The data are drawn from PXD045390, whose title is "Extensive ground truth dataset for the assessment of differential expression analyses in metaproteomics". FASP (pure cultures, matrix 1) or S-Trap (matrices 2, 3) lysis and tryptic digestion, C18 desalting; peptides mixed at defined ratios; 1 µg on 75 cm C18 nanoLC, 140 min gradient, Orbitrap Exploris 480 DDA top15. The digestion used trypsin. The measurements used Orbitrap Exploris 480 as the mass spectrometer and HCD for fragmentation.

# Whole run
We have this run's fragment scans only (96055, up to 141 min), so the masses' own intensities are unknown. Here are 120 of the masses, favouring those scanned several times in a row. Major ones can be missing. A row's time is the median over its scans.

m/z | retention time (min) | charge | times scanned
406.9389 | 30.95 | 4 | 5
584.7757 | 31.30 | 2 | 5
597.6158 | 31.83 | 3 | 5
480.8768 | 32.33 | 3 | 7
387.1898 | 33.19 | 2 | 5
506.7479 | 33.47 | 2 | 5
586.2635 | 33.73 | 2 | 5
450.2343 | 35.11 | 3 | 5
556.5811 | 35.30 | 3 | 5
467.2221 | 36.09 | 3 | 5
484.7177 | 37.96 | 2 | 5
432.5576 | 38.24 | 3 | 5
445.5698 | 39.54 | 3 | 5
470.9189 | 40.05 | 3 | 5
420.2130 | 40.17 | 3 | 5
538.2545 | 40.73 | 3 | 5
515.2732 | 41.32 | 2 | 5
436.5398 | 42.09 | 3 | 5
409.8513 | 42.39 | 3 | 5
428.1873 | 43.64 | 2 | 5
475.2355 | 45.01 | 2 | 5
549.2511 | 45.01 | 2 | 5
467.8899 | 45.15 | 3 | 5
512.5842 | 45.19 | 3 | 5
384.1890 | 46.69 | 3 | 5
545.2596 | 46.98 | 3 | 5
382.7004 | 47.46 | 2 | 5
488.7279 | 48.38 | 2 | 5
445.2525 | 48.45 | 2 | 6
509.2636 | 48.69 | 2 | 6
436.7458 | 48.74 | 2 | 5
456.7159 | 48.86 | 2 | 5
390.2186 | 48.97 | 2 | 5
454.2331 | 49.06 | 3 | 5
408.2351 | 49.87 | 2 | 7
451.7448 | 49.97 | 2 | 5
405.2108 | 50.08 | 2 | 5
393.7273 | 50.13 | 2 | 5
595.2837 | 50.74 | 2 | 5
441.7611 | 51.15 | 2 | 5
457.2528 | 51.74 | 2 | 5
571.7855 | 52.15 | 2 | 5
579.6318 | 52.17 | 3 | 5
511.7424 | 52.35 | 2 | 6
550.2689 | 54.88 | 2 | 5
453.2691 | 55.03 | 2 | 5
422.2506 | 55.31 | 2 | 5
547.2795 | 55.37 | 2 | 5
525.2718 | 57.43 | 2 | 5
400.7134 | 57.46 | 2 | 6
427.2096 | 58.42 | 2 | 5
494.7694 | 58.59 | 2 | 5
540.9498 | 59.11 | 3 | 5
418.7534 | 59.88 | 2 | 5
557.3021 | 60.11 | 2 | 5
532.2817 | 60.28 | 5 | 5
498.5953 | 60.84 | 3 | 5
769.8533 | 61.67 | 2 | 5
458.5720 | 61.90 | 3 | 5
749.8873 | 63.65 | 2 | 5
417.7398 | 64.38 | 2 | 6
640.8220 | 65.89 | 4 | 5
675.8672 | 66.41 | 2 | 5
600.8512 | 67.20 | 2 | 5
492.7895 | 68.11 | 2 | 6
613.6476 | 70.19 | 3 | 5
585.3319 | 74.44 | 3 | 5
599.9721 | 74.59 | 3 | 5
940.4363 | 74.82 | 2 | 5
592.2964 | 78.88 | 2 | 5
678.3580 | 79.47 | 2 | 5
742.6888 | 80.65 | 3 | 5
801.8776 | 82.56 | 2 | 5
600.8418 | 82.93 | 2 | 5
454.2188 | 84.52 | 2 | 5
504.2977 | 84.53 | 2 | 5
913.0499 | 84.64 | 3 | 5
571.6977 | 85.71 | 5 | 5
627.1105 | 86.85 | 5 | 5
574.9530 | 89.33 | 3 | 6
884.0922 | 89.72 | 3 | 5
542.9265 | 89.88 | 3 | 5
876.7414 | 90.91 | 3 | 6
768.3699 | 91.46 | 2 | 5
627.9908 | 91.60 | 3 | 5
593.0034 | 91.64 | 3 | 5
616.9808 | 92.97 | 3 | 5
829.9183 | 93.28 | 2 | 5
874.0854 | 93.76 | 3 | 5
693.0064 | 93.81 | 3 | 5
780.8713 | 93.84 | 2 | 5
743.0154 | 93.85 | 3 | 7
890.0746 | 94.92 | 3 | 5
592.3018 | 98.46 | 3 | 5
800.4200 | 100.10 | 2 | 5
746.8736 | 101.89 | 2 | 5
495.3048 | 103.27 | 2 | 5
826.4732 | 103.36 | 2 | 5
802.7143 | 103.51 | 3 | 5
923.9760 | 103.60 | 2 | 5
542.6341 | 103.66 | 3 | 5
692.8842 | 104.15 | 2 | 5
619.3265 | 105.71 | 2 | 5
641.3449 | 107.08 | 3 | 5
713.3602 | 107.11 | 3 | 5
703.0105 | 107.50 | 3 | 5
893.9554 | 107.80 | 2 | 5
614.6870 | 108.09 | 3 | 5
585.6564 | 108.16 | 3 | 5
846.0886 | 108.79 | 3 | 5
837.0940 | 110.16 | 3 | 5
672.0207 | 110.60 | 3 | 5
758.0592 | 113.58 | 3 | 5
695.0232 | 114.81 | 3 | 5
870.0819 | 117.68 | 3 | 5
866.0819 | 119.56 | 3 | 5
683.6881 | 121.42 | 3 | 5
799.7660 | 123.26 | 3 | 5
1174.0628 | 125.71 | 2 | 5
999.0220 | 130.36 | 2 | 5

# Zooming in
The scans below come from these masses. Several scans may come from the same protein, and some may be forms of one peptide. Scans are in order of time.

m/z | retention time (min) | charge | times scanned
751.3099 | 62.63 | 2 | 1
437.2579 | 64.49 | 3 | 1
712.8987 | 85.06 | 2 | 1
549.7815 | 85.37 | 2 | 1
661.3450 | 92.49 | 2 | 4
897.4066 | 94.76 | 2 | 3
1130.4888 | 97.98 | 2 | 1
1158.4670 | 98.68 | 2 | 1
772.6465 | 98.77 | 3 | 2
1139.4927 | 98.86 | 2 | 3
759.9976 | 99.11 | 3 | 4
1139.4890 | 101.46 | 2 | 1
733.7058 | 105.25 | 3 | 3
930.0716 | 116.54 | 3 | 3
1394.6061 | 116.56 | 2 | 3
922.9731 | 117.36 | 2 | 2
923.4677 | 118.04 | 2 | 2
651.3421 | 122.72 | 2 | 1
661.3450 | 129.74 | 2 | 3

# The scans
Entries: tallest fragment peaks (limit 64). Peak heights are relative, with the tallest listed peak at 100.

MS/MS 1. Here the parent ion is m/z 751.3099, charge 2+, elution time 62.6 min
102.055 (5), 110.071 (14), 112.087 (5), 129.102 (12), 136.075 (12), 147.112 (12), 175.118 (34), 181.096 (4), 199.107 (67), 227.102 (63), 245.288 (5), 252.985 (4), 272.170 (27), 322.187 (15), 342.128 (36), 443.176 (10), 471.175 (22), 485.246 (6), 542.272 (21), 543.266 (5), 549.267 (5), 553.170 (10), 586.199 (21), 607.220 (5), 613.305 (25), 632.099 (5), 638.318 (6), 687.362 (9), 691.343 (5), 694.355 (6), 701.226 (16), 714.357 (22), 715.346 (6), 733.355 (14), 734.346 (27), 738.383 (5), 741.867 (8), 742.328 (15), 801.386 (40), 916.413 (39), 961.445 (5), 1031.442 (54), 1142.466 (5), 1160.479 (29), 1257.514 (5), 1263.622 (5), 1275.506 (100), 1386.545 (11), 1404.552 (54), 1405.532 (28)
Peaks accounted for: y11 = 1275.506; a2 = 199.107; b2 = 227.102; y12 = 1404.552; y9 = 1031.442; y7 = 801.386; y8 = 916.413; b3 = 342.128; y1 = 175.118; y10 = 1160.479; y5 = 613.305; b4 = 471.175; y6 = 714.357; b5 = 586.199; y4 = 542.272; b6 = 701.226; y2 = 322.187; Y immonium = 136.075; y12-H2O = 1386.545; a4 = 443.176; y3 = 485.246; R-NH3 immonium = 112.087; y10-H2O = 1142.466; E immonium = 102.055; y11-H2O = 1257.514
Shortlist:
  PEDEDDSTAGYFR [99%]

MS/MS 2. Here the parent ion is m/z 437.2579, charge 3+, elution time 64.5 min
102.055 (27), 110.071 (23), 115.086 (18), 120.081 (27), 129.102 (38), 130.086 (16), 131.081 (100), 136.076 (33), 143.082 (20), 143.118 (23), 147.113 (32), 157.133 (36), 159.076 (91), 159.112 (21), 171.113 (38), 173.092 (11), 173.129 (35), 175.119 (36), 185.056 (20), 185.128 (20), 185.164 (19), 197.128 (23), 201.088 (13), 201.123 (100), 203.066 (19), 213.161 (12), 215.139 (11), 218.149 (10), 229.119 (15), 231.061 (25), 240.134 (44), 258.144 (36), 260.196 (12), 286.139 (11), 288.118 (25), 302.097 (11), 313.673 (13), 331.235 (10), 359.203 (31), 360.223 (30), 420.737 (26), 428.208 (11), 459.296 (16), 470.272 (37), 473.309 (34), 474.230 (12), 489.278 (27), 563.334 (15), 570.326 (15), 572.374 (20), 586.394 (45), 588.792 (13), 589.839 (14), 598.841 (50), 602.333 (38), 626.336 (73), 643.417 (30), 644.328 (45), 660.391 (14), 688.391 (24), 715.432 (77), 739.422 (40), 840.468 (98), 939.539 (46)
Peaks accounted for: y7 = 840.468; y5 = 626.336; y11++ = 598.841; y8 = 939.539; b3-H2O = 240.134; y6 = 739.422; b2 = 171.113; y8++ = 470.272; b3 = 258.144; y1 = 175.119; y4 = 489.278; y7++ = 420.737; a2 = 143.118; H immonium = 110.071; y10++ = 570.326; y11-H2O++ = 589.839; y5++ = 313.673
Shortlist:
  IGSIVTLHNSLR [99%]

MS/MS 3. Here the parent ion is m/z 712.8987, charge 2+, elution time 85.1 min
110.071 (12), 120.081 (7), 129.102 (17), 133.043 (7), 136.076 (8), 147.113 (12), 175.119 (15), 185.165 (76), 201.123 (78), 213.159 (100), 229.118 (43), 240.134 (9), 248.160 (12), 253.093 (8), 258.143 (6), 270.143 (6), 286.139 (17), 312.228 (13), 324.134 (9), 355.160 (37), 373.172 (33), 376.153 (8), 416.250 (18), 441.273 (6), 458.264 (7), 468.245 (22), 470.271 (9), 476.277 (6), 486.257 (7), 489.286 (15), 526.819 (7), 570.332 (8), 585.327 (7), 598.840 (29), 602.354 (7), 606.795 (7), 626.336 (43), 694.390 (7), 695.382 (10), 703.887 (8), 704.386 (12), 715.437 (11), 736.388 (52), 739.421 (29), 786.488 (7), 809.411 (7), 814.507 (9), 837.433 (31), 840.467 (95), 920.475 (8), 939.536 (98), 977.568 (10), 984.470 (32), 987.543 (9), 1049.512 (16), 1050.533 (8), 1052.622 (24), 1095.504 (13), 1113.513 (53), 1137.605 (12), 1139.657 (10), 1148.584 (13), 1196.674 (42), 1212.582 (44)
Against scan 2, this peptide measures about 115.03 Da heavier. Recurring here: that scan's y1, y5, y6, y7, y8, y8++, y10++ and y11++. Moved by the same mass: scan 2's b2 to 286.139 (b3 here), b3 to 373.172 (b4 here).
Peaks accounted for: IV internal = 213.159; y8 = 939.536; y7 = 840.467; a2 = 201.123; IV-CO internal = 185.165; b2 = 229.118; y5 = 626.336; y11 = 1196.674; b4-H2O = 355.160; b4 = 373.172; y11++ = 598.840; y6 = 739.421; y9 = 1052.622; b5-H2O = 468.245; b3 = 286.139; y1 = 175.119; H immonium = 110.071; prec-NH3++ = 704.386; y10 = 1139.657; y8++ = 470.271; y10++ = 570.332; prec-H2O++ = 703.887; a5 = 458.264; b5 = 486.257; b6 = 585.327; y9++ = 526.819; a3 = 258.143
Shortlist:
  DIGSIVTLHNSLR [99%]

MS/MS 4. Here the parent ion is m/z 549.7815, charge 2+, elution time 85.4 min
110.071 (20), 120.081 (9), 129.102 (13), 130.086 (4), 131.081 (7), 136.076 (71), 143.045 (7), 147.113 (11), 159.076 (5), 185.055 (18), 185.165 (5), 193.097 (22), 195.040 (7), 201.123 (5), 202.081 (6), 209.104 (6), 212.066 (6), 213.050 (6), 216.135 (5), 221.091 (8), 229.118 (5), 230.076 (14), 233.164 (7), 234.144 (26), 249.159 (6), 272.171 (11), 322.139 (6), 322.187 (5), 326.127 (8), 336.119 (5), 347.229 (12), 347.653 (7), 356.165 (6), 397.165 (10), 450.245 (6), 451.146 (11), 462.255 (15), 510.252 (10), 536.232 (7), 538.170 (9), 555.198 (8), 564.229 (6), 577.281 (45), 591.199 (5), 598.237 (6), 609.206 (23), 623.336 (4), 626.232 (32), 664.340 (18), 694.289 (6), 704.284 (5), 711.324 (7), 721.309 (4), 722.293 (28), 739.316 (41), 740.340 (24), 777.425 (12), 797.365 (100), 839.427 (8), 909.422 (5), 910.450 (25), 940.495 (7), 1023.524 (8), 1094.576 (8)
Peaks accounted for: Y immonium = 136.076; y6 = 664.340; y7 = 777.425; F immonium = 120.081; y8 = 940.495; a2 = 131.081; y4 = 450.245; b3 = 322.139; b2 = 159.076; y2 = 322.187
Shortlist:
  SAYLDVAGFR [75%]

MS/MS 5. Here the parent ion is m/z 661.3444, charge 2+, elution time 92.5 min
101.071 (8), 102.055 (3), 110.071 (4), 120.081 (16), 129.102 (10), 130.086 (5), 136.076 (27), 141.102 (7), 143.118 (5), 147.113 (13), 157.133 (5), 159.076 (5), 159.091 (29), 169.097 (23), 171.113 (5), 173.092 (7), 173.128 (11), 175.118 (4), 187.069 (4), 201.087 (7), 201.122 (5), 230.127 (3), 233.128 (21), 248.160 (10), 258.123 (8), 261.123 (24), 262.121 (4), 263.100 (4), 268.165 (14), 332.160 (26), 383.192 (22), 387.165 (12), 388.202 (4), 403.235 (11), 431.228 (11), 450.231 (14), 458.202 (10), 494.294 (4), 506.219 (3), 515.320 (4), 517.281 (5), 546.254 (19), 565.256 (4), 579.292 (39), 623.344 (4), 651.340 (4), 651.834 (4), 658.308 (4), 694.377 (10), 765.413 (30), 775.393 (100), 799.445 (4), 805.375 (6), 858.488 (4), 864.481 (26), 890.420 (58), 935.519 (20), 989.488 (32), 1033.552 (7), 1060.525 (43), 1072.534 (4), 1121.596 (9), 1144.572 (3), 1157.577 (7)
Peaks accounted for: y7 = 765.413; W immonium = 159.091; Y immonium = 136.076; y8 = 864.481; y9 = 935.519; y1 = 147.113; b3 = 387.165; y1-H2O = 129.102; y6 = 694.377; b4 = 458.202; y10 = 1121.596; a2 = 173.092; b2 = 201.087; y1-NH3 = 130.086; y4 = 494.294; y5 = 623.344; E immonium = 102.055
Shortlist:
  AEWAVAAEYAIK [99%]

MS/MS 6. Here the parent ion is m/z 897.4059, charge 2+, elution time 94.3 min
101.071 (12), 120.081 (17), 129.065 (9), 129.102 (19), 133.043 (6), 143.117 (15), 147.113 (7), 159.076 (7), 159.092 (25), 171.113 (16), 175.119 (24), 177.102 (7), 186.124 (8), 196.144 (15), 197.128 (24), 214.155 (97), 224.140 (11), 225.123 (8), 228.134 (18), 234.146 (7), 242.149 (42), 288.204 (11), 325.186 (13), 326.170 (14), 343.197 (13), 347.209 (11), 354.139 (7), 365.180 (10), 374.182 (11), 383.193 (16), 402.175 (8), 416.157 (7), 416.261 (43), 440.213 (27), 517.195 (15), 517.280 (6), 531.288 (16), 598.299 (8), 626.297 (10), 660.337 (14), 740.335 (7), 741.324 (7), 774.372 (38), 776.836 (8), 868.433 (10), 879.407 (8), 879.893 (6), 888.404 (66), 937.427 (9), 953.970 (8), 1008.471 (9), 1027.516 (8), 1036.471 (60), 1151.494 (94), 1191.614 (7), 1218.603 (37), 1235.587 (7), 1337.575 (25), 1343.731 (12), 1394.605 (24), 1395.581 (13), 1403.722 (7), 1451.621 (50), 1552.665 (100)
Peaks accounted for: y14 = 1552.665; a2 = 214.155; y10 = 1151.494; prec-H2O++ = 888.404; y9 = 1036.471; y13 = 1451.621; y4 = 416.261; b2 = 242.149; y7 = 774.372; b5-NH3 = 440.213; W immonium = 159.092; y11 = 1337.575; y1 = 175.119; y12 = 1394.605; F immonium = 120.081; y5 = 531.288; b4-NH3 = 383.193; y6 = 660.337; b3-NH3 = 326.170; b3 = 343.197; b3-H2O = 325.186; a1 = 101.071; b2-H2O = 224.140; y2 = 288.204; b6-NH3 = 626.297; GA internal = 129.065; y14++ = 776.836; TGGW internal = 402.175; b2-NH3 = 225.123; TG internal = 159.076; GGWD internal = 416.157; b7-H2O = 740.335; b7-NH3 = 741.324
Shortlist:
  QITGGWDFDNEDGAIR [99%]

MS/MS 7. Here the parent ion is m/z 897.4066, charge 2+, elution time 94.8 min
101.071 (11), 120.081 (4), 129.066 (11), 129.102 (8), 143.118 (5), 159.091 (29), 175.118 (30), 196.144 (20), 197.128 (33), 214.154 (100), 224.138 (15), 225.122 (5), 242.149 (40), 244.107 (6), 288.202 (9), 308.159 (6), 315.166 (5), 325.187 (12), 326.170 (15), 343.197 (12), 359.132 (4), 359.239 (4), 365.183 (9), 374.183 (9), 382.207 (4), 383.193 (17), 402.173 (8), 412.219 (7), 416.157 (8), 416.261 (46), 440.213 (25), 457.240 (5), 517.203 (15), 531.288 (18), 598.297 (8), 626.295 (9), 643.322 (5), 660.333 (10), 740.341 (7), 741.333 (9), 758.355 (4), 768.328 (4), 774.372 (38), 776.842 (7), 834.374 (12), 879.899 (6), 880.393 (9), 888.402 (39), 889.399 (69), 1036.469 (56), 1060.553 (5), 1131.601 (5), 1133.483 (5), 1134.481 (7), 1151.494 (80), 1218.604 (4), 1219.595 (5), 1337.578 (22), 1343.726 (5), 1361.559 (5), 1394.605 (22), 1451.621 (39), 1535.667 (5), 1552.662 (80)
The same precursor as scan 6 and at about the same time. The peaks in common include scan 6's y7, y9, y10, y11, y12, y13, y14 and y14++.
Peaks accounted for: a2 = 214.154; y14 = 1552.662; y10 = 1151.494; y8 = 889.399; y9 = 1036.469; y4 = 416.261; b2 = 242.149; prec-H2O++ = 888.402; y13 = 1451.621; y7 = 774.372; y1 = 175.118; W immonium = 159.091; b5-NH3 = 440.213; y11 = 1337.578; y12 = 1394.605; y5 = 531.288; b4-NH3 = 383.193; b2-H2O = 224.138; b3-NH3 = 326.170; b3 = 343.197; b3-H2O = 325.187; GA internal = 129.066; a1 = 101.071; y6 = 660.333; y2 = 288.202; b6-NH3 = 626.295; GGWD internal = 416.157; y14++ = 776.842; b10 = 1134.481; b7-H2O = 740.341; GW internal = 244.107; b2-NH3 = 225.122; b5 = 457.240; y10-H2O = 1133.483; b6 = 643.322; F immonium = 120.081; GWD internal = 359.132; b4-H2O = 382.207; y3 = 359.239; y14-NH3++ = 768.328; b7 = 758.355
Shortlist:
  QITGGWDFDNEDGAIR [99%]

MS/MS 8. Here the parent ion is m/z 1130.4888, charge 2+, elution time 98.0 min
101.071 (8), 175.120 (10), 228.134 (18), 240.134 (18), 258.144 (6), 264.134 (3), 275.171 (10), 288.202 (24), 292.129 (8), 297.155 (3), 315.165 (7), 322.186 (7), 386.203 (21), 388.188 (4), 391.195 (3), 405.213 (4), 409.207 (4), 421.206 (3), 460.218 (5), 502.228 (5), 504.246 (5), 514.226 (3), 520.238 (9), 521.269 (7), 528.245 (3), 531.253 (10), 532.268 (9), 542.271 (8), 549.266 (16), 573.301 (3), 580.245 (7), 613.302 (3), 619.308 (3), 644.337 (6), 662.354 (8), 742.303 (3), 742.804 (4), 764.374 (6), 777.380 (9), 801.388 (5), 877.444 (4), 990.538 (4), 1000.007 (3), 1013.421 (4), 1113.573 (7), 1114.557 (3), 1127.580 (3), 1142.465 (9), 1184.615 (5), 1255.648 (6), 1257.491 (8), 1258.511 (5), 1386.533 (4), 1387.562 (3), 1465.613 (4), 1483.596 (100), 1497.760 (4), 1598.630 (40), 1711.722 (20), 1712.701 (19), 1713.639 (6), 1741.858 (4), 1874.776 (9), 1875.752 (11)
Peaks accounted for: y13 = 1483.596; y14 = 1598.630; b4 = 386.203; y15 = 1711.722; b3-H2O = 240.134; VQ internal = 228.134; b5 = 549.266; y1 = 175.120; b5-H2O = 531.253; b7 = 777.380; y10 = 1142.465; QYLD internal = 520.238; y16 = 1874.776; y4 = 542.271; b6 = 662.354; y11 = 1257.491; QY internal = 292.129; Q immonium = 101.071; a5 = 521.269; SVQ internal = 315.165; y2 = 322.186; b6-H2O = 644.337; b3 = 258.144; y7 = 801.388; y9 = 1013.421; QYL internal = 405.213; y12 = 1386.533; y13++ 13C = 742.804; y13-H2O = 1465.613; y5 = 613.302; y13++ = 742.303; SVQ-H2O internal = 297.155; QY-CO internal = 264.134; VQY internal = 391.195
Shortlist:
  ASVQYLDPEDED[Dehydrated]DSTAGYFR [45%]
  ASVQYLDPEDEDD[Dehydrated]STAGYFR [45%]
Same sequence; the site is what is uncertain.

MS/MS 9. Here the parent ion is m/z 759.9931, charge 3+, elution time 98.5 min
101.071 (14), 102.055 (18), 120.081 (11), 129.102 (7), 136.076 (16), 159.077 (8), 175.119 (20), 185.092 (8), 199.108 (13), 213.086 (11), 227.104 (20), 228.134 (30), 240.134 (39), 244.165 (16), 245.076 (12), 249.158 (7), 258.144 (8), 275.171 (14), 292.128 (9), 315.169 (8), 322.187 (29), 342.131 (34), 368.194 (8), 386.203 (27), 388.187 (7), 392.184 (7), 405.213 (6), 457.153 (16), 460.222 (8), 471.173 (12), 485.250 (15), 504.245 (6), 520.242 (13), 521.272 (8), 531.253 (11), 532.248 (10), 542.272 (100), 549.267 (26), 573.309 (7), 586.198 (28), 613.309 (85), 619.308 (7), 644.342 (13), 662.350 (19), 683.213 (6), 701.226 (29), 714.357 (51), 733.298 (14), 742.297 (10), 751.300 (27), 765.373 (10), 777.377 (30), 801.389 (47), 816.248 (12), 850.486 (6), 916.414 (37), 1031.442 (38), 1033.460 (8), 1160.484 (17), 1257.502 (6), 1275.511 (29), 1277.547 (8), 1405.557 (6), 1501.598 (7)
Relative to scan 1, this peptide measures about 776.35 Da heavier. Shared peaks include scan 1's y4, y5, y6, y7, y8, y9, y10 and y11.
Peaks accounted for: y4 = 542.272; y5 = 613.309; y6 = 714.357; y7 = 801.389; b3-H2O = 240.134; y9 = 1031.442; y8 = 916.414; DPE internal = 342.131; b7 = 777.377; VQ internal = 228.134; y2 = 322.187; PEDEDD internal = 701.226; y11 = 1275.511; PEDED internal = 586.198; b4 = 386.203; y13++ = 751.300; b5 = 549.267; y1 = 175.119; PE internal = 227.104; b6 = 662.350; E immonium = 102.055; y10 = 1160.484; Y immonium = 136.076; DPED internal = 457.153; y3 = 485.250; Q immonium = 101.071; b6-H2O = 644.342; QYLD internal = 520.242; PE-CO internal = 199.108; ED internal = 245.076; PEDE internal = 471.173; b5-H2O = 531.253; DP internal = 213.086; F immonium = 120.081; y13-H2O++ = 742.297; QY internal = 292.128; SVQ internal = 315.169; DP-CO internal = 185.092; b2 = 159.077; a5 = 521.272; b3 = 258.144; b4-H2O = 368.194; YLD internal = 392.184; y13 = 1501.598; QYL internal = 405.213; y11-H2O = 1257.502
Shortlist:
  ASVQYLDPEDEDDSTAGYFR [99%]

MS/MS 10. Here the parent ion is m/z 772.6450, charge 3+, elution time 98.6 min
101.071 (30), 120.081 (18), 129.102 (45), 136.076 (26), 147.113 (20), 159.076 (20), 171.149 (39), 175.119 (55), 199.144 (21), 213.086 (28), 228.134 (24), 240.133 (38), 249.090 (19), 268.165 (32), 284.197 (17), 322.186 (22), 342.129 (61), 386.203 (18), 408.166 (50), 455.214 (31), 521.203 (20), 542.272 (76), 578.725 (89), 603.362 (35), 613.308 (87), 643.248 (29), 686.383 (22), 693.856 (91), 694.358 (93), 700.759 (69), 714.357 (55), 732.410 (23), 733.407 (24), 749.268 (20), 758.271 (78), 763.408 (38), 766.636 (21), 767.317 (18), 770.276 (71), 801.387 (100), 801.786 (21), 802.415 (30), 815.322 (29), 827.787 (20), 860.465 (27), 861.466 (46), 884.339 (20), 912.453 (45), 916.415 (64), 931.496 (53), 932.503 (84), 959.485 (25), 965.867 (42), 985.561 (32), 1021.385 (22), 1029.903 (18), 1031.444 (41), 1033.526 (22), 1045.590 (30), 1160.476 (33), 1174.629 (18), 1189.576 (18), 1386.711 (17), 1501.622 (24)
Relative to scan 9, this peptide measures about 37.96 Da heavier. Shared peaks include scan 9's y4, y5, y6, y7, y8, y9, y10 and y13. Shifted by that mass: that scan's b7 to 815.322.
Peaks accounted for: y7 = 801.387; y5 = 613.308; y4 = 542.272; y8 = 916.415; PED internal = 342.129; y1 = 175.119; y6 = 714.357; y16++ = 965.867; y9 = 1031.444; b3-H2O = 240.133; y10 = 1160.476; Q immonium = 101.071; b7 = 815.322; Y immonium = 136.076; y13 = 1501.622; y17-NH3++ = 1021.385; y2 = 322.186; prec-H2O+++ = 766.636; b2 = 159.076; y14++ = 827.787; y15++ = 884.339; y17++ = 1029.903; F immonium = 120.081; b4 = 386.203
Shortlist:
  ASVQYLDPEDEDDSTAGYFR with a calcium ion in place of two protons (+37.947 Da); the site is not settled [90%]

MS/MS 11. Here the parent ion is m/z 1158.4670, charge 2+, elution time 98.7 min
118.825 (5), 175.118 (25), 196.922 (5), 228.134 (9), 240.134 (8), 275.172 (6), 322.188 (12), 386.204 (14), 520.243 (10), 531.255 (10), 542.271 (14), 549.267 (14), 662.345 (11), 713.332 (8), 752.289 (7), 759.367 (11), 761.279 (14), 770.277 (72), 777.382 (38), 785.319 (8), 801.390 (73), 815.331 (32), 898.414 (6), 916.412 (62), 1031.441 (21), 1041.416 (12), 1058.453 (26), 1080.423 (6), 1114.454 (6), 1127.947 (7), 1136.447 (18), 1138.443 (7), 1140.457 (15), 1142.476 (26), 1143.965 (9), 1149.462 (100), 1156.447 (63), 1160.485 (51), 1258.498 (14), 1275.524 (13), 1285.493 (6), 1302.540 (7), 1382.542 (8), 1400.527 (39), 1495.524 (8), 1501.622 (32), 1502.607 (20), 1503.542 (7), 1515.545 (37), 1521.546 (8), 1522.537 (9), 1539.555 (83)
Same neutral mass as scan 10, at another charge and at about the same time. A modification may sit on another residue here, which would move the fragments between the two sites. Recurring here: that scan's b4, y1, y2, y4, y7, y8, y9 and y10.
Peaks accounted for: prec-H2O++ = 1149.462; y13 = 1539.555; y7 = 801.390; y13++ = 770.277; b10 = 1156.447; y8 = 916.412; y10 = 1160.485; b12 = 1400.527; b7 = 777.382; b13 = 1515.545; y10-H2O = 1142.476; y1 = 175.118; y9 = 1031.441; y4 = 542.271; b5 = 549.267; y13-H2O++ = 761.279; b4 = 386.204; y11-NH3 = 1258.498; y11 = 1275.524; b9 = 1041.416; y2 = 322.188; b6 = 662.345; b7-H2O = 759.367; b5-H2O = 531.255; QYLD internal = 520.243; VQ internal = 228.134; y13-NH3 = 1522.537; b3-H2O = 240.134; y13-H2O = 1521.546; b10-H2O = 1138.443; y8-H2O = 898.414; b11 = 1285.493
Shortlist:
  ASVQYLDPEDEDDSTAGYFR + a calcium ion in place of two protons (+37.947 Da) (site open) [90%]

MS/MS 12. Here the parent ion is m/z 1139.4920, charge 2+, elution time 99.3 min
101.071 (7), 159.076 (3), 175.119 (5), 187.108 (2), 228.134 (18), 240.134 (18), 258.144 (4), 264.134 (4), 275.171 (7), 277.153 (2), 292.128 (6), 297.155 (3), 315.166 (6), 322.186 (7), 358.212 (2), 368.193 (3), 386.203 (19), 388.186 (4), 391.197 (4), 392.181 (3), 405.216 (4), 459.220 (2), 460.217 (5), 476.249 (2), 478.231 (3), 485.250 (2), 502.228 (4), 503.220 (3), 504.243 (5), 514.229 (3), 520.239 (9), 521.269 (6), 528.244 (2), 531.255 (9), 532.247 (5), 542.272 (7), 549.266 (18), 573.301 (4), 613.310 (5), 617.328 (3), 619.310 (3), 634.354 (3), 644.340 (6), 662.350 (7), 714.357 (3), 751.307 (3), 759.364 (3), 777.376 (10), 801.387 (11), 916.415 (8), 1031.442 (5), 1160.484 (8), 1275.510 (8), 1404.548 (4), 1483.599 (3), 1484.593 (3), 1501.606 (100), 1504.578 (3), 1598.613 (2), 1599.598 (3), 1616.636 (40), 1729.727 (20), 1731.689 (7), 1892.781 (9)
The same neutral mass as scan 9, at another charge. The peaks in common include that scan's y6, y7, y8, y9, y10, y11, y13 and y13++.
Peaks accounted for: y13 = 1501.606; y14 = 1616.636; y15 = 1729.727; b4 = 386.203; VQ internal = 228.134; b3-H2O = 240.134; b5 = 549.266; y7 = 801.387; b7 = 777.376; b5-H2O = 531.255; y16 = 1892.781; QYLD internal = 520.239; y10 = 1160.484; y11 = 1275.510; y8 = 916.415; y4 = 542.272; b6 = 662.350; Q immonium = 101.071; y2 = 322.186; QY internal = 292.128; b6-H2O = 644.340; a5 = 521.269; SVQ internal = 315.166; y9 = 1031.442; y1 = 175.119; y5 = 613.310; b3 = 258.144; VQY internal = 391.197; QYL internal = 405.216; y12 = 1404.548; QY-CO internal = 264.134; YLD internal = 392.181; y6 = 714.357; y13++ = 751.307; y13-H2O 13C = 1484.593; b7-H2O = 759.364; b4-H2O = 368.193; SVQ-H2O internal = 297.155; y13-H2O = 1483.599; y14-NH3 = 1599.598; a6 = 634.354; SVQY internal = 478.231; b2 = 159.076; y14-H2O = 1598.613; SV internal = 187.108; YL internal = 277.153; y3 = 485.250
Shortlist:
  ASVQYLDPEDEDDSTAGYFR [99%]

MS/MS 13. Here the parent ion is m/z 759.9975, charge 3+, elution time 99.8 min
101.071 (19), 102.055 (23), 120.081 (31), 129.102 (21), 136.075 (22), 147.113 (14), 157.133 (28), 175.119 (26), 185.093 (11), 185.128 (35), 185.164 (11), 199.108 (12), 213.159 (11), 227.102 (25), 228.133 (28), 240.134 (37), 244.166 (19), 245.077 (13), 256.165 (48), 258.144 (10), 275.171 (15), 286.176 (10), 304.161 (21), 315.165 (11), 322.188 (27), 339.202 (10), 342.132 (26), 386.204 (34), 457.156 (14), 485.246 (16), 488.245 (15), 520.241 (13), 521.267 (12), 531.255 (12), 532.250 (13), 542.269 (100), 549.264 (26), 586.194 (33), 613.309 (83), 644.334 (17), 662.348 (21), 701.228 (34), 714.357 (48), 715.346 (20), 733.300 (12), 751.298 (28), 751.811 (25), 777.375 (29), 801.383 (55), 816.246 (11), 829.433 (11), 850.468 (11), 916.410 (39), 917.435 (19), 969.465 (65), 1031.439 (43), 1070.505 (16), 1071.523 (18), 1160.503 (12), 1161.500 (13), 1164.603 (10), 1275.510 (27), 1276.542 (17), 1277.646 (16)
The same neutral mass as scan 12, at another charge and at about the same time. Recurring here: scan 12's y5, y6, y7, y8, y9, y10, y11 and y13++.
Peaks accounted for: y4 = 542.269; y5 = 613.309; y7 = 801.383; y6 = 714.357; y9 = 1031.439; y8 = 916.410; b3-H2O = 240.134; PEDEDD internal = 701.228; b4 = 386.204; PEDED internal = 586.194; F immonium = 120.081; b7 = 777.375; VQ internal = 228.133; y13++ = 751.298; y11 = 1275.510; y2 = 322.188; y1 = 175.119; b5 = 549.264; PE internal = 227.102; E immonium = 102.055; Y immonium = 136.075; b6 = 662.348; Q immonium = 101.071; b6-H2O = 644.334; y3 = 485.246; DPED internal = 457.156; y10 13C = 1161.500; ED internal = 245.077; QYLD internal = 520.241; b5-H2O = 531.255; a5 = 521.267; PE-CO internal = 199.108; y10 = 1160.503; SVQ internal = 315.165; b3 = 258.144
Shortlist:
  ASVQYLDPEDEDDSTAGYFR [99%]

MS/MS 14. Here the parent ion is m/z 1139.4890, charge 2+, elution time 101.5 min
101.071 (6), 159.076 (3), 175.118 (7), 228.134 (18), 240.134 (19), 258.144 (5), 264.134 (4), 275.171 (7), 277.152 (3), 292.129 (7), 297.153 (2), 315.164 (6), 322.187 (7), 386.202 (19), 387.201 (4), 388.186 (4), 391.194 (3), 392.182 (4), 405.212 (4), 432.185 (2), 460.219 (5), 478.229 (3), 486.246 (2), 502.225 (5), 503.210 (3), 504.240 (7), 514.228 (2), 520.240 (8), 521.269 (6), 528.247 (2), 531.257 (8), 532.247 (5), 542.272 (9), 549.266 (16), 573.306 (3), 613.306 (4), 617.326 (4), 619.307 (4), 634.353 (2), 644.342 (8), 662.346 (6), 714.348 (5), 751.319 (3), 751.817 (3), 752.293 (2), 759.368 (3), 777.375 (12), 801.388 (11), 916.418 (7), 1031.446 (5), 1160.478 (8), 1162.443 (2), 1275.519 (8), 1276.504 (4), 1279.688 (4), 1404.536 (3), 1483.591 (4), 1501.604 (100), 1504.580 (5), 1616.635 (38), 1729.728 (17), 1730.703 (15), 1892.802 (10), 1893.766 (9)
The same neutral mass as scan 9, at another charge, but 3 min later. Recurring here: that scan's y5, y6, y7, y8, y9, y10, y11 and y13.
Peaks accounted for: y13 = 1501.604; y14 = 1616.635; b4 = 386.202; b3-H2O = 240.134; VQ internal = 228.134; y15 = 1729.728; b5 = 549.266; b7 = 777.375; y7 = 801.388; y16 = 1892.802; y4 = 542.272; y10 = 1160.478; b5-H2O = 531.257; QYLD internal = 520.240; b6-H2O = 644.342; y11 = 1275.519; y8 = 916.418; y1 = 175.118; y2 = 322.187; QY internal = 292.129; a5 = 521.269; Q immonium = 101.071; SVQ internal = 315.164; b6 = 662.346; b5-NH3 = 532.247; y9 = 1031.446; b3 = 258.144; y6 = 714.348; YLD internal = 392.182; QY-CO internal = 264.134; QYL internal = 405.212; y13-H2O = 1483.591; y5 = 613.306; y12 = 1404.536; b2 = 159.076; y13++ 13C = 751.817; SVQY internal = 478.229; b7-H2O = 759.368; VQY internal = 391.194; y13++ = 751.319; YL internal = 277.152; SVQ-H2O internal = 297.153; a6 = 634.353
Shortlist:
  ASVQYLDPEDEDDSTAGYFR [99%]

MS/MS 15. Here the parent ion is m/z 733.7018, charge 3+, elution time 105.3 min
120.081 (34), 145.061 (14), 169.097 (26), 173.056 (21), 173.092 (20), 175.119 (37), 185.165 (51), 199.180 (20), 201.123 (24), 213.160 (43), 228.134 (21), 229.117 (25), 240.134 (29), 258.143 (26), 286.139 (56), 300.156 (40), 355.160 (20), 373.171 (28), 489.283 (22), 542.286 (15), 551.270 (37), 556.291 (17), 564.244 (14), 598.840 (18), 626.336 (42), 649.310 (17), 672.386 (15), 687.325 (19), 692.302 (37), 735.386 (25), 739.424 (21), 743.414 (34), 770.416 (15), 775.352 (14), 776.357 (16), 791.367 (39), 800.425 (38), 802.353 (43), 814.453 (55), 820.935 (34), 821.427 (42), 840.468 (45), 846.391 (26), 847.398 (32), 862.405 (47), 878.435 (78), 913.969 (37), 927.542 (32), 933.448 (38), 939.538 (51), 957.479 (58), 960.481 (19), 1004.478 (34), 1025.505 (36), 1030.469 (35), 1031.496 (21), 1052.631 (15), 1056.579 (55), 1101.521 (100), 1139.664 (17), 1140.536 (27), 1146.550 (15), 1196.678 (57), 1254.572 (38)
Against scan 3, the neutral mass is about 774.30 Da heavier. The peaks in common include that scan's y5, y6, y7, y8, y9, y10, y11 and y11++. Moved by the same mass, divided by the ion's charge: scan 3's y9++ to 913.969 (y17++ here), y10++ to 957.479 (y18++ here).
Peaks accounted for: y18++ = 957.479; y11 = 1196.678; b3 = 286.139; y8 = 939.538; y7 = 840.468; y5 = 626.336; y1 = 175.119; y17++ = 913.969; y15++ = 820.935; b20-NH3++ = 1004.478; b4 = 373.171; a3 = 258.143; y4 = 489.283; y6 = 739.424; b2 = 173.056; b4-H2O = 355.160; y11++ = 598.840; y10 = 1139.664; y9 = 1052.631; y14++ = 770.416; a2 = 145.061
Shortlist:
  DGLSGETDDIGSIVTLHNSLR [99%]

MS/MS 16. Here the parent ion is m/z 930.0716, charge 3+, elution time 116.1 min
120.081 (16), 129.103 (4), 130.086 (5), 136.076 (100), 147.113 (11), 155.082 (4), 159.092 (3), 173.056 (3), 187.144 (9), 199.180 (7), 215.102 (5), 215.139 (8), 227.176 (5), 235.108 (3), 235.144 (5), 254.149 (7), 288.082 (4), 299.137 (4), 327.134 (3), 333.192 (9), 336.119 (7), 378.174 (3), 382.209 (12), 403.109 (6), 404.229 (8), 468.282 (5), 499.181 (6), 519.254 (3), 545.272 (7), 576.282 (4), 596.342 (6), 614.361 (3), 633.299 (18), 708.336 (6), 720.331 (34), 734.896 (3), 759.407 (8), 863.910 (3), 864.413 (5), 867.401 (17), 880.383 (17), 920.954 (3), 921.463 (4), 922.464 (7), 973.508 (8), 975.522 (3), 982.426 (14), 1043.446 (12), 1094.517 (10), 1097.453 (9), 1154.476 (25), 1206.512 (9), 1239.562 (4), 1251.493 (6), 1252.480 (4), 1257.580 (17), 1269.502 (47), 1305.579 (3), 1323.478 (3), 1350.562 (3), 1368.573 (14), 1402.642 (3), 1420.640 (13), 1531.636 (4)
Peaks accounted for: Y immonium = 136.076; y12 = 1269.502; y7 = 720.331; y11 = 1154.476; y6 = 633.299; b11 = 1257.580; y8 = 867.401; F immonium = 120.081; y13 = 1368.573; y9 = 982.426; b12 = 1420.640; PGVQ internal = 382.209; y1 = 147.113; b10 = 1094.517; y2 = 333.192; a2 = 187.144; y10 = 1097.453; y3 = 404.229; b2 = 215.139; b7 = 759.407; b8 = 922.464; PGVQY internal = 545.272; YGD internal = 336.119; PGV internal = 254.149; y12-H2O = 1251.493; DGDD internal = 403.109; YYGD internal = 499.181; PGVQYY internal = 708.336; b6 = 596.342; y1-NH3 = 130.086; b5 = 468.282; VD internal = 215.102; DGD internal = 288.082; y5 = 576.282; PG internal = 155.082; YY-CO internal = 299.137; y14 = 1531.636; y1-H2O = 129.103; y12-NH3 = 1252.480; b11-H2O = 1239.562; W immonium = 159.092; YY internal = 327.134; y4 = 519.254; b12-H2O = 1402.642; y13-H2O = 1350.562; FS internal = 235.108; GD internal = 173.056
Shortlist:
  ITPGVQYYGDYYVDGDDFSGGDAWK [99%]

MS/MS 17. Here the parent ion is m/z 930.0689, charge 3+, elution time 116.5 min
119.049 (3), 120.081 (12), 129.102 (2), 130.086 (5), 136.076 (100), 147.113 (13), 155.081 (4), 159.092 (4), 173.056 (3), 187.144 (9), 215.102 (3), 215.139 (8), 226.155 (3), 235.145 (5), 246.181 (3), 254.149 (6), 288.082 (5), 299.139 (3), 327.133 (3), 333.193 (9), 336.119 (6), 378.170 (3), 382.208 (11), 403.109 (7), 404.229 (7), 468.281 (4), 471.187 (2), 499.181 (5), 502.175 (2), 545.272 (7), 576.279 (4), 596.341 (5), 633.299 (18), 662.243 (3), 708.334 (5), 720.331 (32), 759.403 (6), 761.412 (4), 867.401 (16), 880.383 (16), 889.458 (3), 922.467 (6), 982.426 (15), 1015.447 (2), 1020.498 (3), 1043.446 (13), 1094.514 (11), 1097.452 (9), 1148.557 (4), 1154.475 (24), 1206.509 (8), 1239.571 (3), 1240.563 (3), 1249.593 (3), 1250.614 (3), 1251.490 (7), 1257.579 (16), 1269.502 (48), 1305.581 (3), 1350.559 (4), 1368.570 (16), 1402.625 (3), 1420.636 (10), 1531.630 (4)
The same precursor as scan 16 and at about the same time. The peaks in common include scan 16's y7, y8, y9, y10, y11, y12, y13 and y14.
Peaks accounted for: Y immonium = 136.076; y12 = 1269.502; y7 = 720.331; y11 = 1154.475; y6 = 633.299; b11 = 1257.579; y8 = 867.401; y13 = 1368.570; y9 = 982.426; y1 = 147.113; F immonium = 120.081; PGVQ internal = 382.208; b10 = 1094.514; b12 = 1420.636; y2 = 333.193; y10 = 1097.452; a2 = 187.144; b2 = 215.139; PGVQY internal = 545.272; DGDD internal = 403.109; y3 = 404.229; y12-H2O = 1251.490; PGV internal = 254.149; b8 = 922.467; b7 = 759.403; YGD internal = 336.119; b6 = 596.341; y1-NH3 = 130.086; DGD internal = 288.082; YYGD internal = 499.181; PGVQYY internal = 708.334; y5 = 576.279; b5 = 468.281; y14 = 1531.630; PG internal = 155.081; y13-H2O = 1350.559; W immonium = 159.092; YY internal = 327.133; b11-NH3 = 1240.563; b11-H2O = 1239.571; YY-CO internal = 299.139; VD internal = 215.102; GD internal = 173.056; b12-H2O = 1402.625; y1-H2O = 129.102
Shortlist:
  ITPGVQYYGDYYVDGDDFSGGDAWK [99%]

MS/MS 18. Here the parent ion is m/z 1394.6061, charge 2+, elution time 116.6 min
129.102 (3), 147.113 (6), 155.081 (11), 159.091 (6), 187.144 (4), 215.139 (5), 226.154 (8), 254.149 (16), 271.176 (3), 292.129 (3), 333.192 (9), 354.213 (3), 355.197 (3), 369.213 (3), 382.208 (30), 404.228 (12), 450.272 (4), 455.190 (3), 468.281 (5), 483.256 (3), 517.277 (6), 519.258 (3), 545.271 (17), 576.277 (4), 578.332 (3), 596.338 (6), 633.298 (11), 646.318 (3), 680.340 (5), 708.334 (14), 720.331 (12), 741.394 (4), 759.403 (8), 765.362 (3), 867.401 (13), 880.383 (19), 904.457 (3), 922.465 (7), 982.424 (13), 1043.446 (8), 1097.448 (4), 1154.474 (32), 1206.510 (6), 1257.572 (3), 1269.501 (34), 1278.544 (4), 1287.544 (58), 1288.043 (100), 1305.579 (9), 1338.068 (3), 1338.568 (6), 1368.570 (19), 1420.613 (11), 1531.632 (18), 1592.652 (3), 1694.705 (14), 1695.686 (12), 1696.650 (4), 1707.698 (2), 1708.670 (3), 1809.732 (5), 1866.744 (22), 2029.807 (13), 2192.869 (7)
Same neutral mass as scan 16, in a different charge state and at about the same time. Shared peaks include that scan's y7, y8, y9, y10, y11, y12, y13 and y14.
Peaks accounted for: y23++ 13C = 1288.043; y23++ = 1287.544; y12 = 1269.501; y11 = 1154.474; PGVQ internal = 382.208; y17 = 1866.744; y13 = 1368.570; y14 = 1531.632; PGVQY internal = 545.271; PGV internal = 254.149; PGVQYY internal = 708.334; y15 = 1694.705; y8 = 867.401; y18 = 2029.807; y9 = 982.424; y3 = 404.228; y7 = 720.331; PG internal = 155.081; y6 = 633.298; y2 = 333.192; b7 = 759.403; y19 = 2192.869; b8 = 922.465; y1 = 147.113; W immonium = 159.091; b6 = 596.338; y24++ 13C = 1338.568; y16 = 1809.732; b2 = 215.139; b5 = 468.281; y23-H2O++ = 1278.544; a2 = 187.144; y5 = 576.277; b7-H2O = 741.394; b5-H2O = 450.272; y10 = 1097.448; y1-H2O = 129.102; b11 = 1257.572; TPGV internal = 355.197; b4 = 369.213; QY internal = 292.129; y24++ = 1338.068; b8-H2O = 904.457; b6-H2O = 578.332; y4 = 519.258; QYY internal = 455.190
Shortlist:
  ITPGVQYYGDYYVDGDDFSGGDAWK [99%]

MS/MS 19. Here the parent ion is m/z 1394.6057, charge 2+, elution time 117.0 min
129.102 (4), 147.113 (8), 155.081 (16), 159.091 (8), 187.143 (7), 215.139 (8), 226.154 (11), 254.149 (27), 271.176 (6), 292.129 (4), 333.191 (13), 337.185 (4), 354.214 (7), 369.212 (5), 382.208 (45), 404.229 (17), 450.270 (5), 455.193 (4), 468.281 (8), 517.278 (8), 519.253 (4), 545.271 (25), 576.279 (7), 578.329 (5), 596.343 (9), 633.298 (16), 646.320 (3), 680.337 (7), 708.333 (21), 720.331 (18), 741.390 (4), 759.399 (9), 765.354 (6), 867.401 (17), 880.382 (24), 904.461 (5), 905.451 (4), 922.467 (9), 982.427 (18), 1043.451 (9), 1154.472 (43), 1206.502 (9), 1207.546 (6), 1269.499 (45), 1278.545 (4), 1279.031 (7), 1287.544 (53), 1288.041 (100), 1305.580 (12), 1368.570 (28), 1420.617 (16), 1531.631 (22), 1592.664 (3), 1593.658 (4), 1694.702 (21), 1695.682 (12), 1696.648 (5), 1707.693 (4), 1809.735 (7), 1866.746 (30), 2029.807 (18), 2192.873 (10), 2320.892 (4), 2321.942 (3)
The same precursor as scan 18 and at about the same time. Shared peaks include that scan's y13, y14, y15, y16, y17, y18, y19 and y23++.
Peaks accounted for: y23++ 13C = 1288.041; y23++ = 1287.544; PGVQ internal = 382.208; y12 = 1269.499; y11 = 1154.472; y17 = 1866.746; y13 = 1368.570; PGV internal = 254.149; PGVQY internal = 545.271; y14 = 1531.631; PGVQYY internal = 708.333; y15 = 1694.702; y18 = 2029.807; y7 = 720.331; y9 = 982.427; y8 = 867.401; y3 = 404.229; PG internal = 155.081; y6 = 633.298; y2 = 333.191; y19 = 2192.873; b8 = 922.467; b7 = 759.399; b6 = 596.343; y1 = 147.113; b2 = 215.139; b5 = 468.281; W immonium = 159.091; y23-NH3++ = 1279.031; y16 = 1809.735; a2 = 187.143; y5 = 576.279; b5-H2O = 450.270; b8-H2O = 904.461; b6-H2O = 578.329; b4 = 369.212; y1-H2O = 129.102; b7-H2O = 741.390; y23-H2O++ = 1278.545; y4 = 519.253; QYY internal = 455.193; QY internal = 292.129; b8-NH3 = 905.451
Shortlist:
  ITPGVQYYGDYYVDGDDFSGGDAWK [99%]

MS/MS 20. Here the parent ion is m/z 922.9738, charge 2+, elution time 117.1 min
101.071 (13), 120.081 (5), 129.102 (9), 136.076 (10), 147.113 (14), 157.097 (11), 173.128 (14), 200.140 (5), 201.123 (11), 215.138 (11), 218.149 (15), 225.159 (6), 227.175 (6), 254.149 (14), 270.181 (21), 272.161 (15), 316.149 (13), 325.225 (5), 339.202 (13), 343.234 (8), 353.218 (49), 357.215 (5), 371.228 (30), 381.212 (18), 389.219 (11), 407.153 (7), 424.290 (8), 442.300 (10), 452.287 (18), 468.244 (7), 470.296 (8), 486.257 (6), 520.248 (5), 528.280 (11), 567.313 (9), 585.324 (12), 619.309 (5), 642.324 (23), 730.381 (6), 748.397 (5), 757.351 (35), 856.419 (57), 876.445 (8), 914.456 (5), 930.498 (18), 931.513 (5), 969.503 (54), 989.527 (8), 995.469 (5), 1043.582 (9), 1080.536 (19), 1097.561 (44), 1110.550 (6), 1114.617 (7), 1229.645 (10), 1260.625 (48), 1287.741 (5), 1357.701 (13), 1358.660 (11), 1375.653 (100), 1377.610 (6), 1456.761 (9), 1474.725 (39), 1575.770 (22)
Peaks accounted for: y11 = 1375.653; y7 = 856.419; y8 = 969.503; b4-H2O = 353.218; y10 = 1260.625; y9 = 1097.561; y12 = 1474.725; y6 = 757.351; b4 = 371.228; y5 = 642.324; y13 = 1575.770; b3 = 270.181; y9-NH3 = 1080.536; y3 = 381.212; b5-H2O = 452.287; y2 = 218.149; GLT internal = 272.161; GLT-H2O internal = 254.149; y1 = 147.113; TVD internal = 316.149; Q immonium = 101.071; b6 = 585.324; y2-NH3 = 201.123; b2 = 157.097; LT internal = 215.138; y4 = 528.280; Y immonium = 136.076; a5 = 442.300; b6-H2O = 567.313; a2 = 129.102; b9 = 989.527; b8 = 876.445; a4 = 343.234; b5 = 470.296; DYQ internal = 407.153; b7-H2O = 730.381; F immonium = 120.081; prec-NH3++ = 914.456; y2-H2O = 200.140
Shortlist:
  VGLTVDYQIVDNFYAK [99%]

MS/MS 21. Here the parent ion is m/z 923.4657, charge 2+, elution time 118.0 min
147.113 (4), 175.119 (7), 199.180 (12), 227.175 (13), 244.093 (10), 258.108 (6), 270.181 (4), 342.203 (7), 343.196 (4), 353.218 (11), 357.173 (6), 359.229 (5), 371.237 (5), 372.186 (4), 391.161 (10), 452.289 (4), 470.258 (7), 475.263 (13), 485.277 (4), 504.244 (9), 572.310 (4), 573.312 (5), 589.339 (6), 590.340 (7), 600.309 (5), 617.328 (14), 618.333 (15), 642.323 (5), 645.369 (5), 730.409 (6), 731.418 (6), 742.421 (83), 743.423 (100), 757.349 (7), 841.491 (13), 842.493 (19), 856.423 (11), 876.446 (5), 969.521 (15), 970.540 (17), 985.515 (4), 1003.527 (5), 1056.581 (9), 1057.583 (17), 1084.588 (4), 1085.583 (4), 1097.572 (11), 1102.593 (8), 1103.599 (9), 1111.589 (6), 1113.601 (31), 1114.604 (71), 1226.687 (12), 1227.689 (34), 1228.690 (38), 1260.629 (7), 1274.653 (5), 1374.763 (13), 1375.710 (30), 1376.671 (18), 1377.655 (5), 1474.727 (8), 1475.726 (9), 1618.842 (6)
Peaks accounted for: y8 = 969.521; y9 = 1097.572; b4-H2O = 353.218; y7 = 856.423; y12 13C = 1475.726; y12 = 1474.727; y6 = 757.349; y10 = 1260.629; y5 = 642.323; b8 = 876.446; b5-H2O = 452.289; y1 = 147.113; b3 = 270.181
Shortlist:
  VGLTVDYQIVDNFYAK isolated at M+1 [90%]

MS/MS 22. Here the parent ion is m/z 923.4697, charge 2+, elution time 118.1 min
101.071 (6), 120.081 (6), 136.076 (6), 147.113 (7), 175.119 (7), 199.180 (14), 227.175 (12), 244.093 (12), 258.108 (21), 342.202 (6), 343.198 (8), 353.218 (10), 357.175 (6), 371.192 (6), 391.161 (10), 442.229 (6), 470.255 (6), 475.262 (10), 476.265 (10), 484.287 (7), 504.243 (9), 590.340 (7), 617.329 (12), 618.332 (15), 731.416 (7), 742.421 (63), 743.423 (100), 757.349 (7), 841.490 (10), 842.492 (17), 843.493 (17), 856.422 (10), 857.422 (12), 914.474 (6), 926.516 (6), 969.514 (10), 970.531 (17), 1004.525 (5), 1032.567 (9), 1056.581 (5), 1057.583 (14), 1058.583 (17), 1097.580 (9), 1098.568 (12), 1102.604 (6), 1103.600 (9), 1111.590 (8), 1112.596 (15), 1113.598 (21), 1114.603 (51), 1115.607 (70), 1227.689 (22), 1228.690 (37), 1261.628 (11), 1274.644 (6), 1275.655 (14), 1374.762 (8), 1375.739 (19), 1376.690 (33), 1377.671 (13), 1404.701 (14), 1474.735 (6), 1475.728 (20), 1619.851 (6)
Against scan 20, this peptide measures about 0.99 Da heavier. The peaks in common include scan 20's y1, y6, y7 and y8. Moved by the same mass: that scan's y9 to 1098.568, y10 to 1261.628, y12 to 1475.728.
Peaks accounted for: y12 = 1475.728; y9 = 1098.568; y10 = 1261.628; b4-H2O = 353.218; y8 = 969.514; y7 = 856.422; y1 = 147.113; y6 = 757.349; F immonium = 120.081; prec-H2O++ = 914.474; Y immonium = 136.076
Shortlist:
  VGLTVDYQ[Deamidated]IVDNFYAK [80%]

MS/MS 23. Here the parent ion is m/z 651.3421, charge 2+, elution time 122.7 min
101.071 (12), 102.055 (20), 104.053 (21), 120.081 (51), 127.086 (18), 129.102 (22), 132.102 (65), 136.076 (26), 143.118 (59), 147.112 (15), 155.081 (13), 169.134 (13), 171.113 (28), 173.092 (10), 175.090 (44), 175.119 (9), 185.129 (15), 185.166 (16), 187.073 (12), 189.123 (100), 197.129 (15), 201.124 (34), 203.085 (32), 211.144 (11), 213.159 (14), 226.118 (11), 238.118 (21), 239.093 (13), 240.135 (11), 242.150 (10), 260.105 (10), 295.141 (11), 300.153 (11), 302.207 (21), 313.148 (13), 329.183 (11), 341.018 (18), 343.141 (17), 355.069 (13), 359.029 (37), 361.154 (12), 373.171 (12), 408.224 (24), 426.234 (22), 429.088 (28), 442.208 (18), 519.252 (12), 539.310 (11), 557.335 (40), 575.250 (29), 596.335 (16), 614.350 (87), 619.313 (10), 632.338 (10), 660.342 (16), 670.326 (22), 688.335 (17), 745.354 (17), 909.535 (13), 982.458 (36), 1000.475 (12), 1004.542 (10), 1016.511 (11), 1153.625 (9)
Peaks accounted for: y2 = 189.123; y7 = 614.350; y1 = 132.102; a2 = 175.090; b11-H2O = 982.458; TV internal = 201.124; b2 = 203.085; b6 = 575.250; y2-H2O = 171.113; PGTLG internal = 426.234; b7-H2O = 670.326; y3 = 302.207; M immonium = 104.053; GP-CO internal = 127.086; b5-H2O = 442.208; b7 = 688.335; b4-H2O = 343.141; b8 = 745.354; a7 = 660.342; y7-H2O = 596.335; GPGT internal = 313.148; GP internal = 155.081; GTVD internal = 373.171; b4 = 361.154; b11 = 1000.475; GTLG internal = 329.183; b3 = 260.105
Shortlist:
  AMGTVDIGPGTLGL [99%]

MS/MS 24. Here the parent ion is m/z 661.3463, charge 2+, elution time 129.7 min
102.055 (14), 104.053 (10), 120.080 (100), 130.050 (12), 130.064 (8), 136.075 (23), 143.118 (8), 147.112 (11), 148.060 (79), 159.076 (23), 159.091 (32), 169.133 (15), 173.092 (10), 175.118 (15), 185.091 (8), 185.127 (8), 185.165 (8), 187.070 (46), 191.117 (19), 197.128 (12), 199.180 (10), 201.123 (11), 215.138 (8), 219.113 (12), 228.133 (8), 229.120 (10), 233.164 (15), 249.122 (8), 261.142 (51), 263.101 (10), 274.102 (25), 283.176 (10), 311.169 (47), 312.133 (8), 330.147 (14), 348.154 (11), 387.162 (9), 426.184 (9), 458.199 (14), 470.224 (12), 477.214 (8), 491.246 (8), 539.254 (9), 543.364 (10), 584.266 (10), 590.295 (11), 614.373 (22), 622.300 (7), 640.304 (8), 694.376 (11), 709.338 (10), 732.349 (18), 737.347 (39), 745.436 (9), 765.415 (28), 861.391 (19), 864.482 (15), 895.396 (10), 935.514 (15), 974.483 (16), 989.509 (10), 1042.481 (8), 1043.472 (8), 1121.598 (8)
The same precursor as scan 5, but 37 min later. The peaks in common include that scan's b3, b4, y1, y6, y7, y8, y9 and y10.
Peaks accounted for: W immonium = 159.091; y7 = 765.415; Y immonium = 136.075; y8 = 864.482; y9 = 935.514; E immonium = 102.055; b4 = 458.199; y6 = 694.376; y1 = 147.112; a2 = 173.092; b3 = 387.162; b5-H2O = 539.254; y10 = 1121.598
Shortlist:
  AEWAVAAEYAIK [99%]
Likely also present: DASPVNPMTFLE [z=2] - y1 = 148.060; b2 = 187.070; y2 = 261.142; b3 = 274.102; b5 = 470.224; b6 = 584.266; y6 = 737.347

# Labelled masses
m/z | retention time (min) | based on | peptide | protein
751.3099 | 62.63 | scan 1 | PEDEDDSTAGYFR | ropA1
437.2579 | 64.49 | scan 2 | IGSIVTLHNSLR | ropA1
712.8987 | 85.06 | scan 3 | DIGSIVTLHNSLR | ropA1
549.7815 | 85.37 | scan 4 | SAYLDVAGFR (uncertain) | ropA1, if the peptide is right
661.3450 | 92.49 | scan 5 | AEWAVAAEYAIK | ropA1
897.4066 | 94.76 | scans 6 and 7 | QITGGWDFDNEDGAIR | ropA1
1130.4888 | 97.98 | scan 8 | ASVQYLDPEDED[Dehydrated]DSTAGYFR (site uncertain) | ropA1
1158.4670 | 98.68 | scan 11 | ASVQYLDPEDEDDSTAGYFR with a calcium ion in place of two protons (+37.947 Da); the site is not settled | ropA1
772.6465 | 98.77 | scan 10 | ASVQYLDPEDEDDSTAGYFR and a calcium ion in place of two protons (+37.947 Da), position not fixed by the fragments | ropA1
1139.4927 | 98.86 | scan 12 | ASVQYLDPEDEDDSTAGYFR | ropA1
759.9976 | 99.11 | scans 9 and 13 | ASVQYLDPEDEDDSTAGYFR | ropA1
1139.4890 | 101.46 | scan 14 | ASVQYLDPEDEDDSTAGYFR | ropA1
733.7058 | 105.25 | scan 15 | DGLSGETDDIGSIVTLHNSLR | ropA1
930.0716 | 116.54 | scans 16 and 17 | ITPGVQYYGDYYVDGDDFSGGDAWK | ropA1
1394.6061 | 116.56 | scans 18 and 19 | ITPGVQYYGDYYVDGDDFSGGDAWK | ropA1
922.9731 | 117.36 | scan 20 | VGLTVDYQIVDNFYAK | ropA1
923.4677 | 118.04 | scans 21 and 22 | VGLTVDYQIVDNFYAK isolated at M+1 | ropA1
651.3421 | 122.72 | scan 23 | AMGTVDIGPGTLGL | ropA1
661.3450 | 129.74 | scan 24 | AEWAVAAEYAIK | ropA1

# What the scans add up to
- Scans 1, 2, 3, 5, 6, 7, 8, 9, 10, 11, 12, 13, 14, 15, 16, 17, 18, 19, 20, 21, 23 and 24: 10 peptides of Porin (ropA1, Q1MFL0, Rhizobium johnstonii). These scans cover residues 146-166, 213-242, 257-268 and 275-335 of its 340 residues. Scans 4 and 22 may belong here too.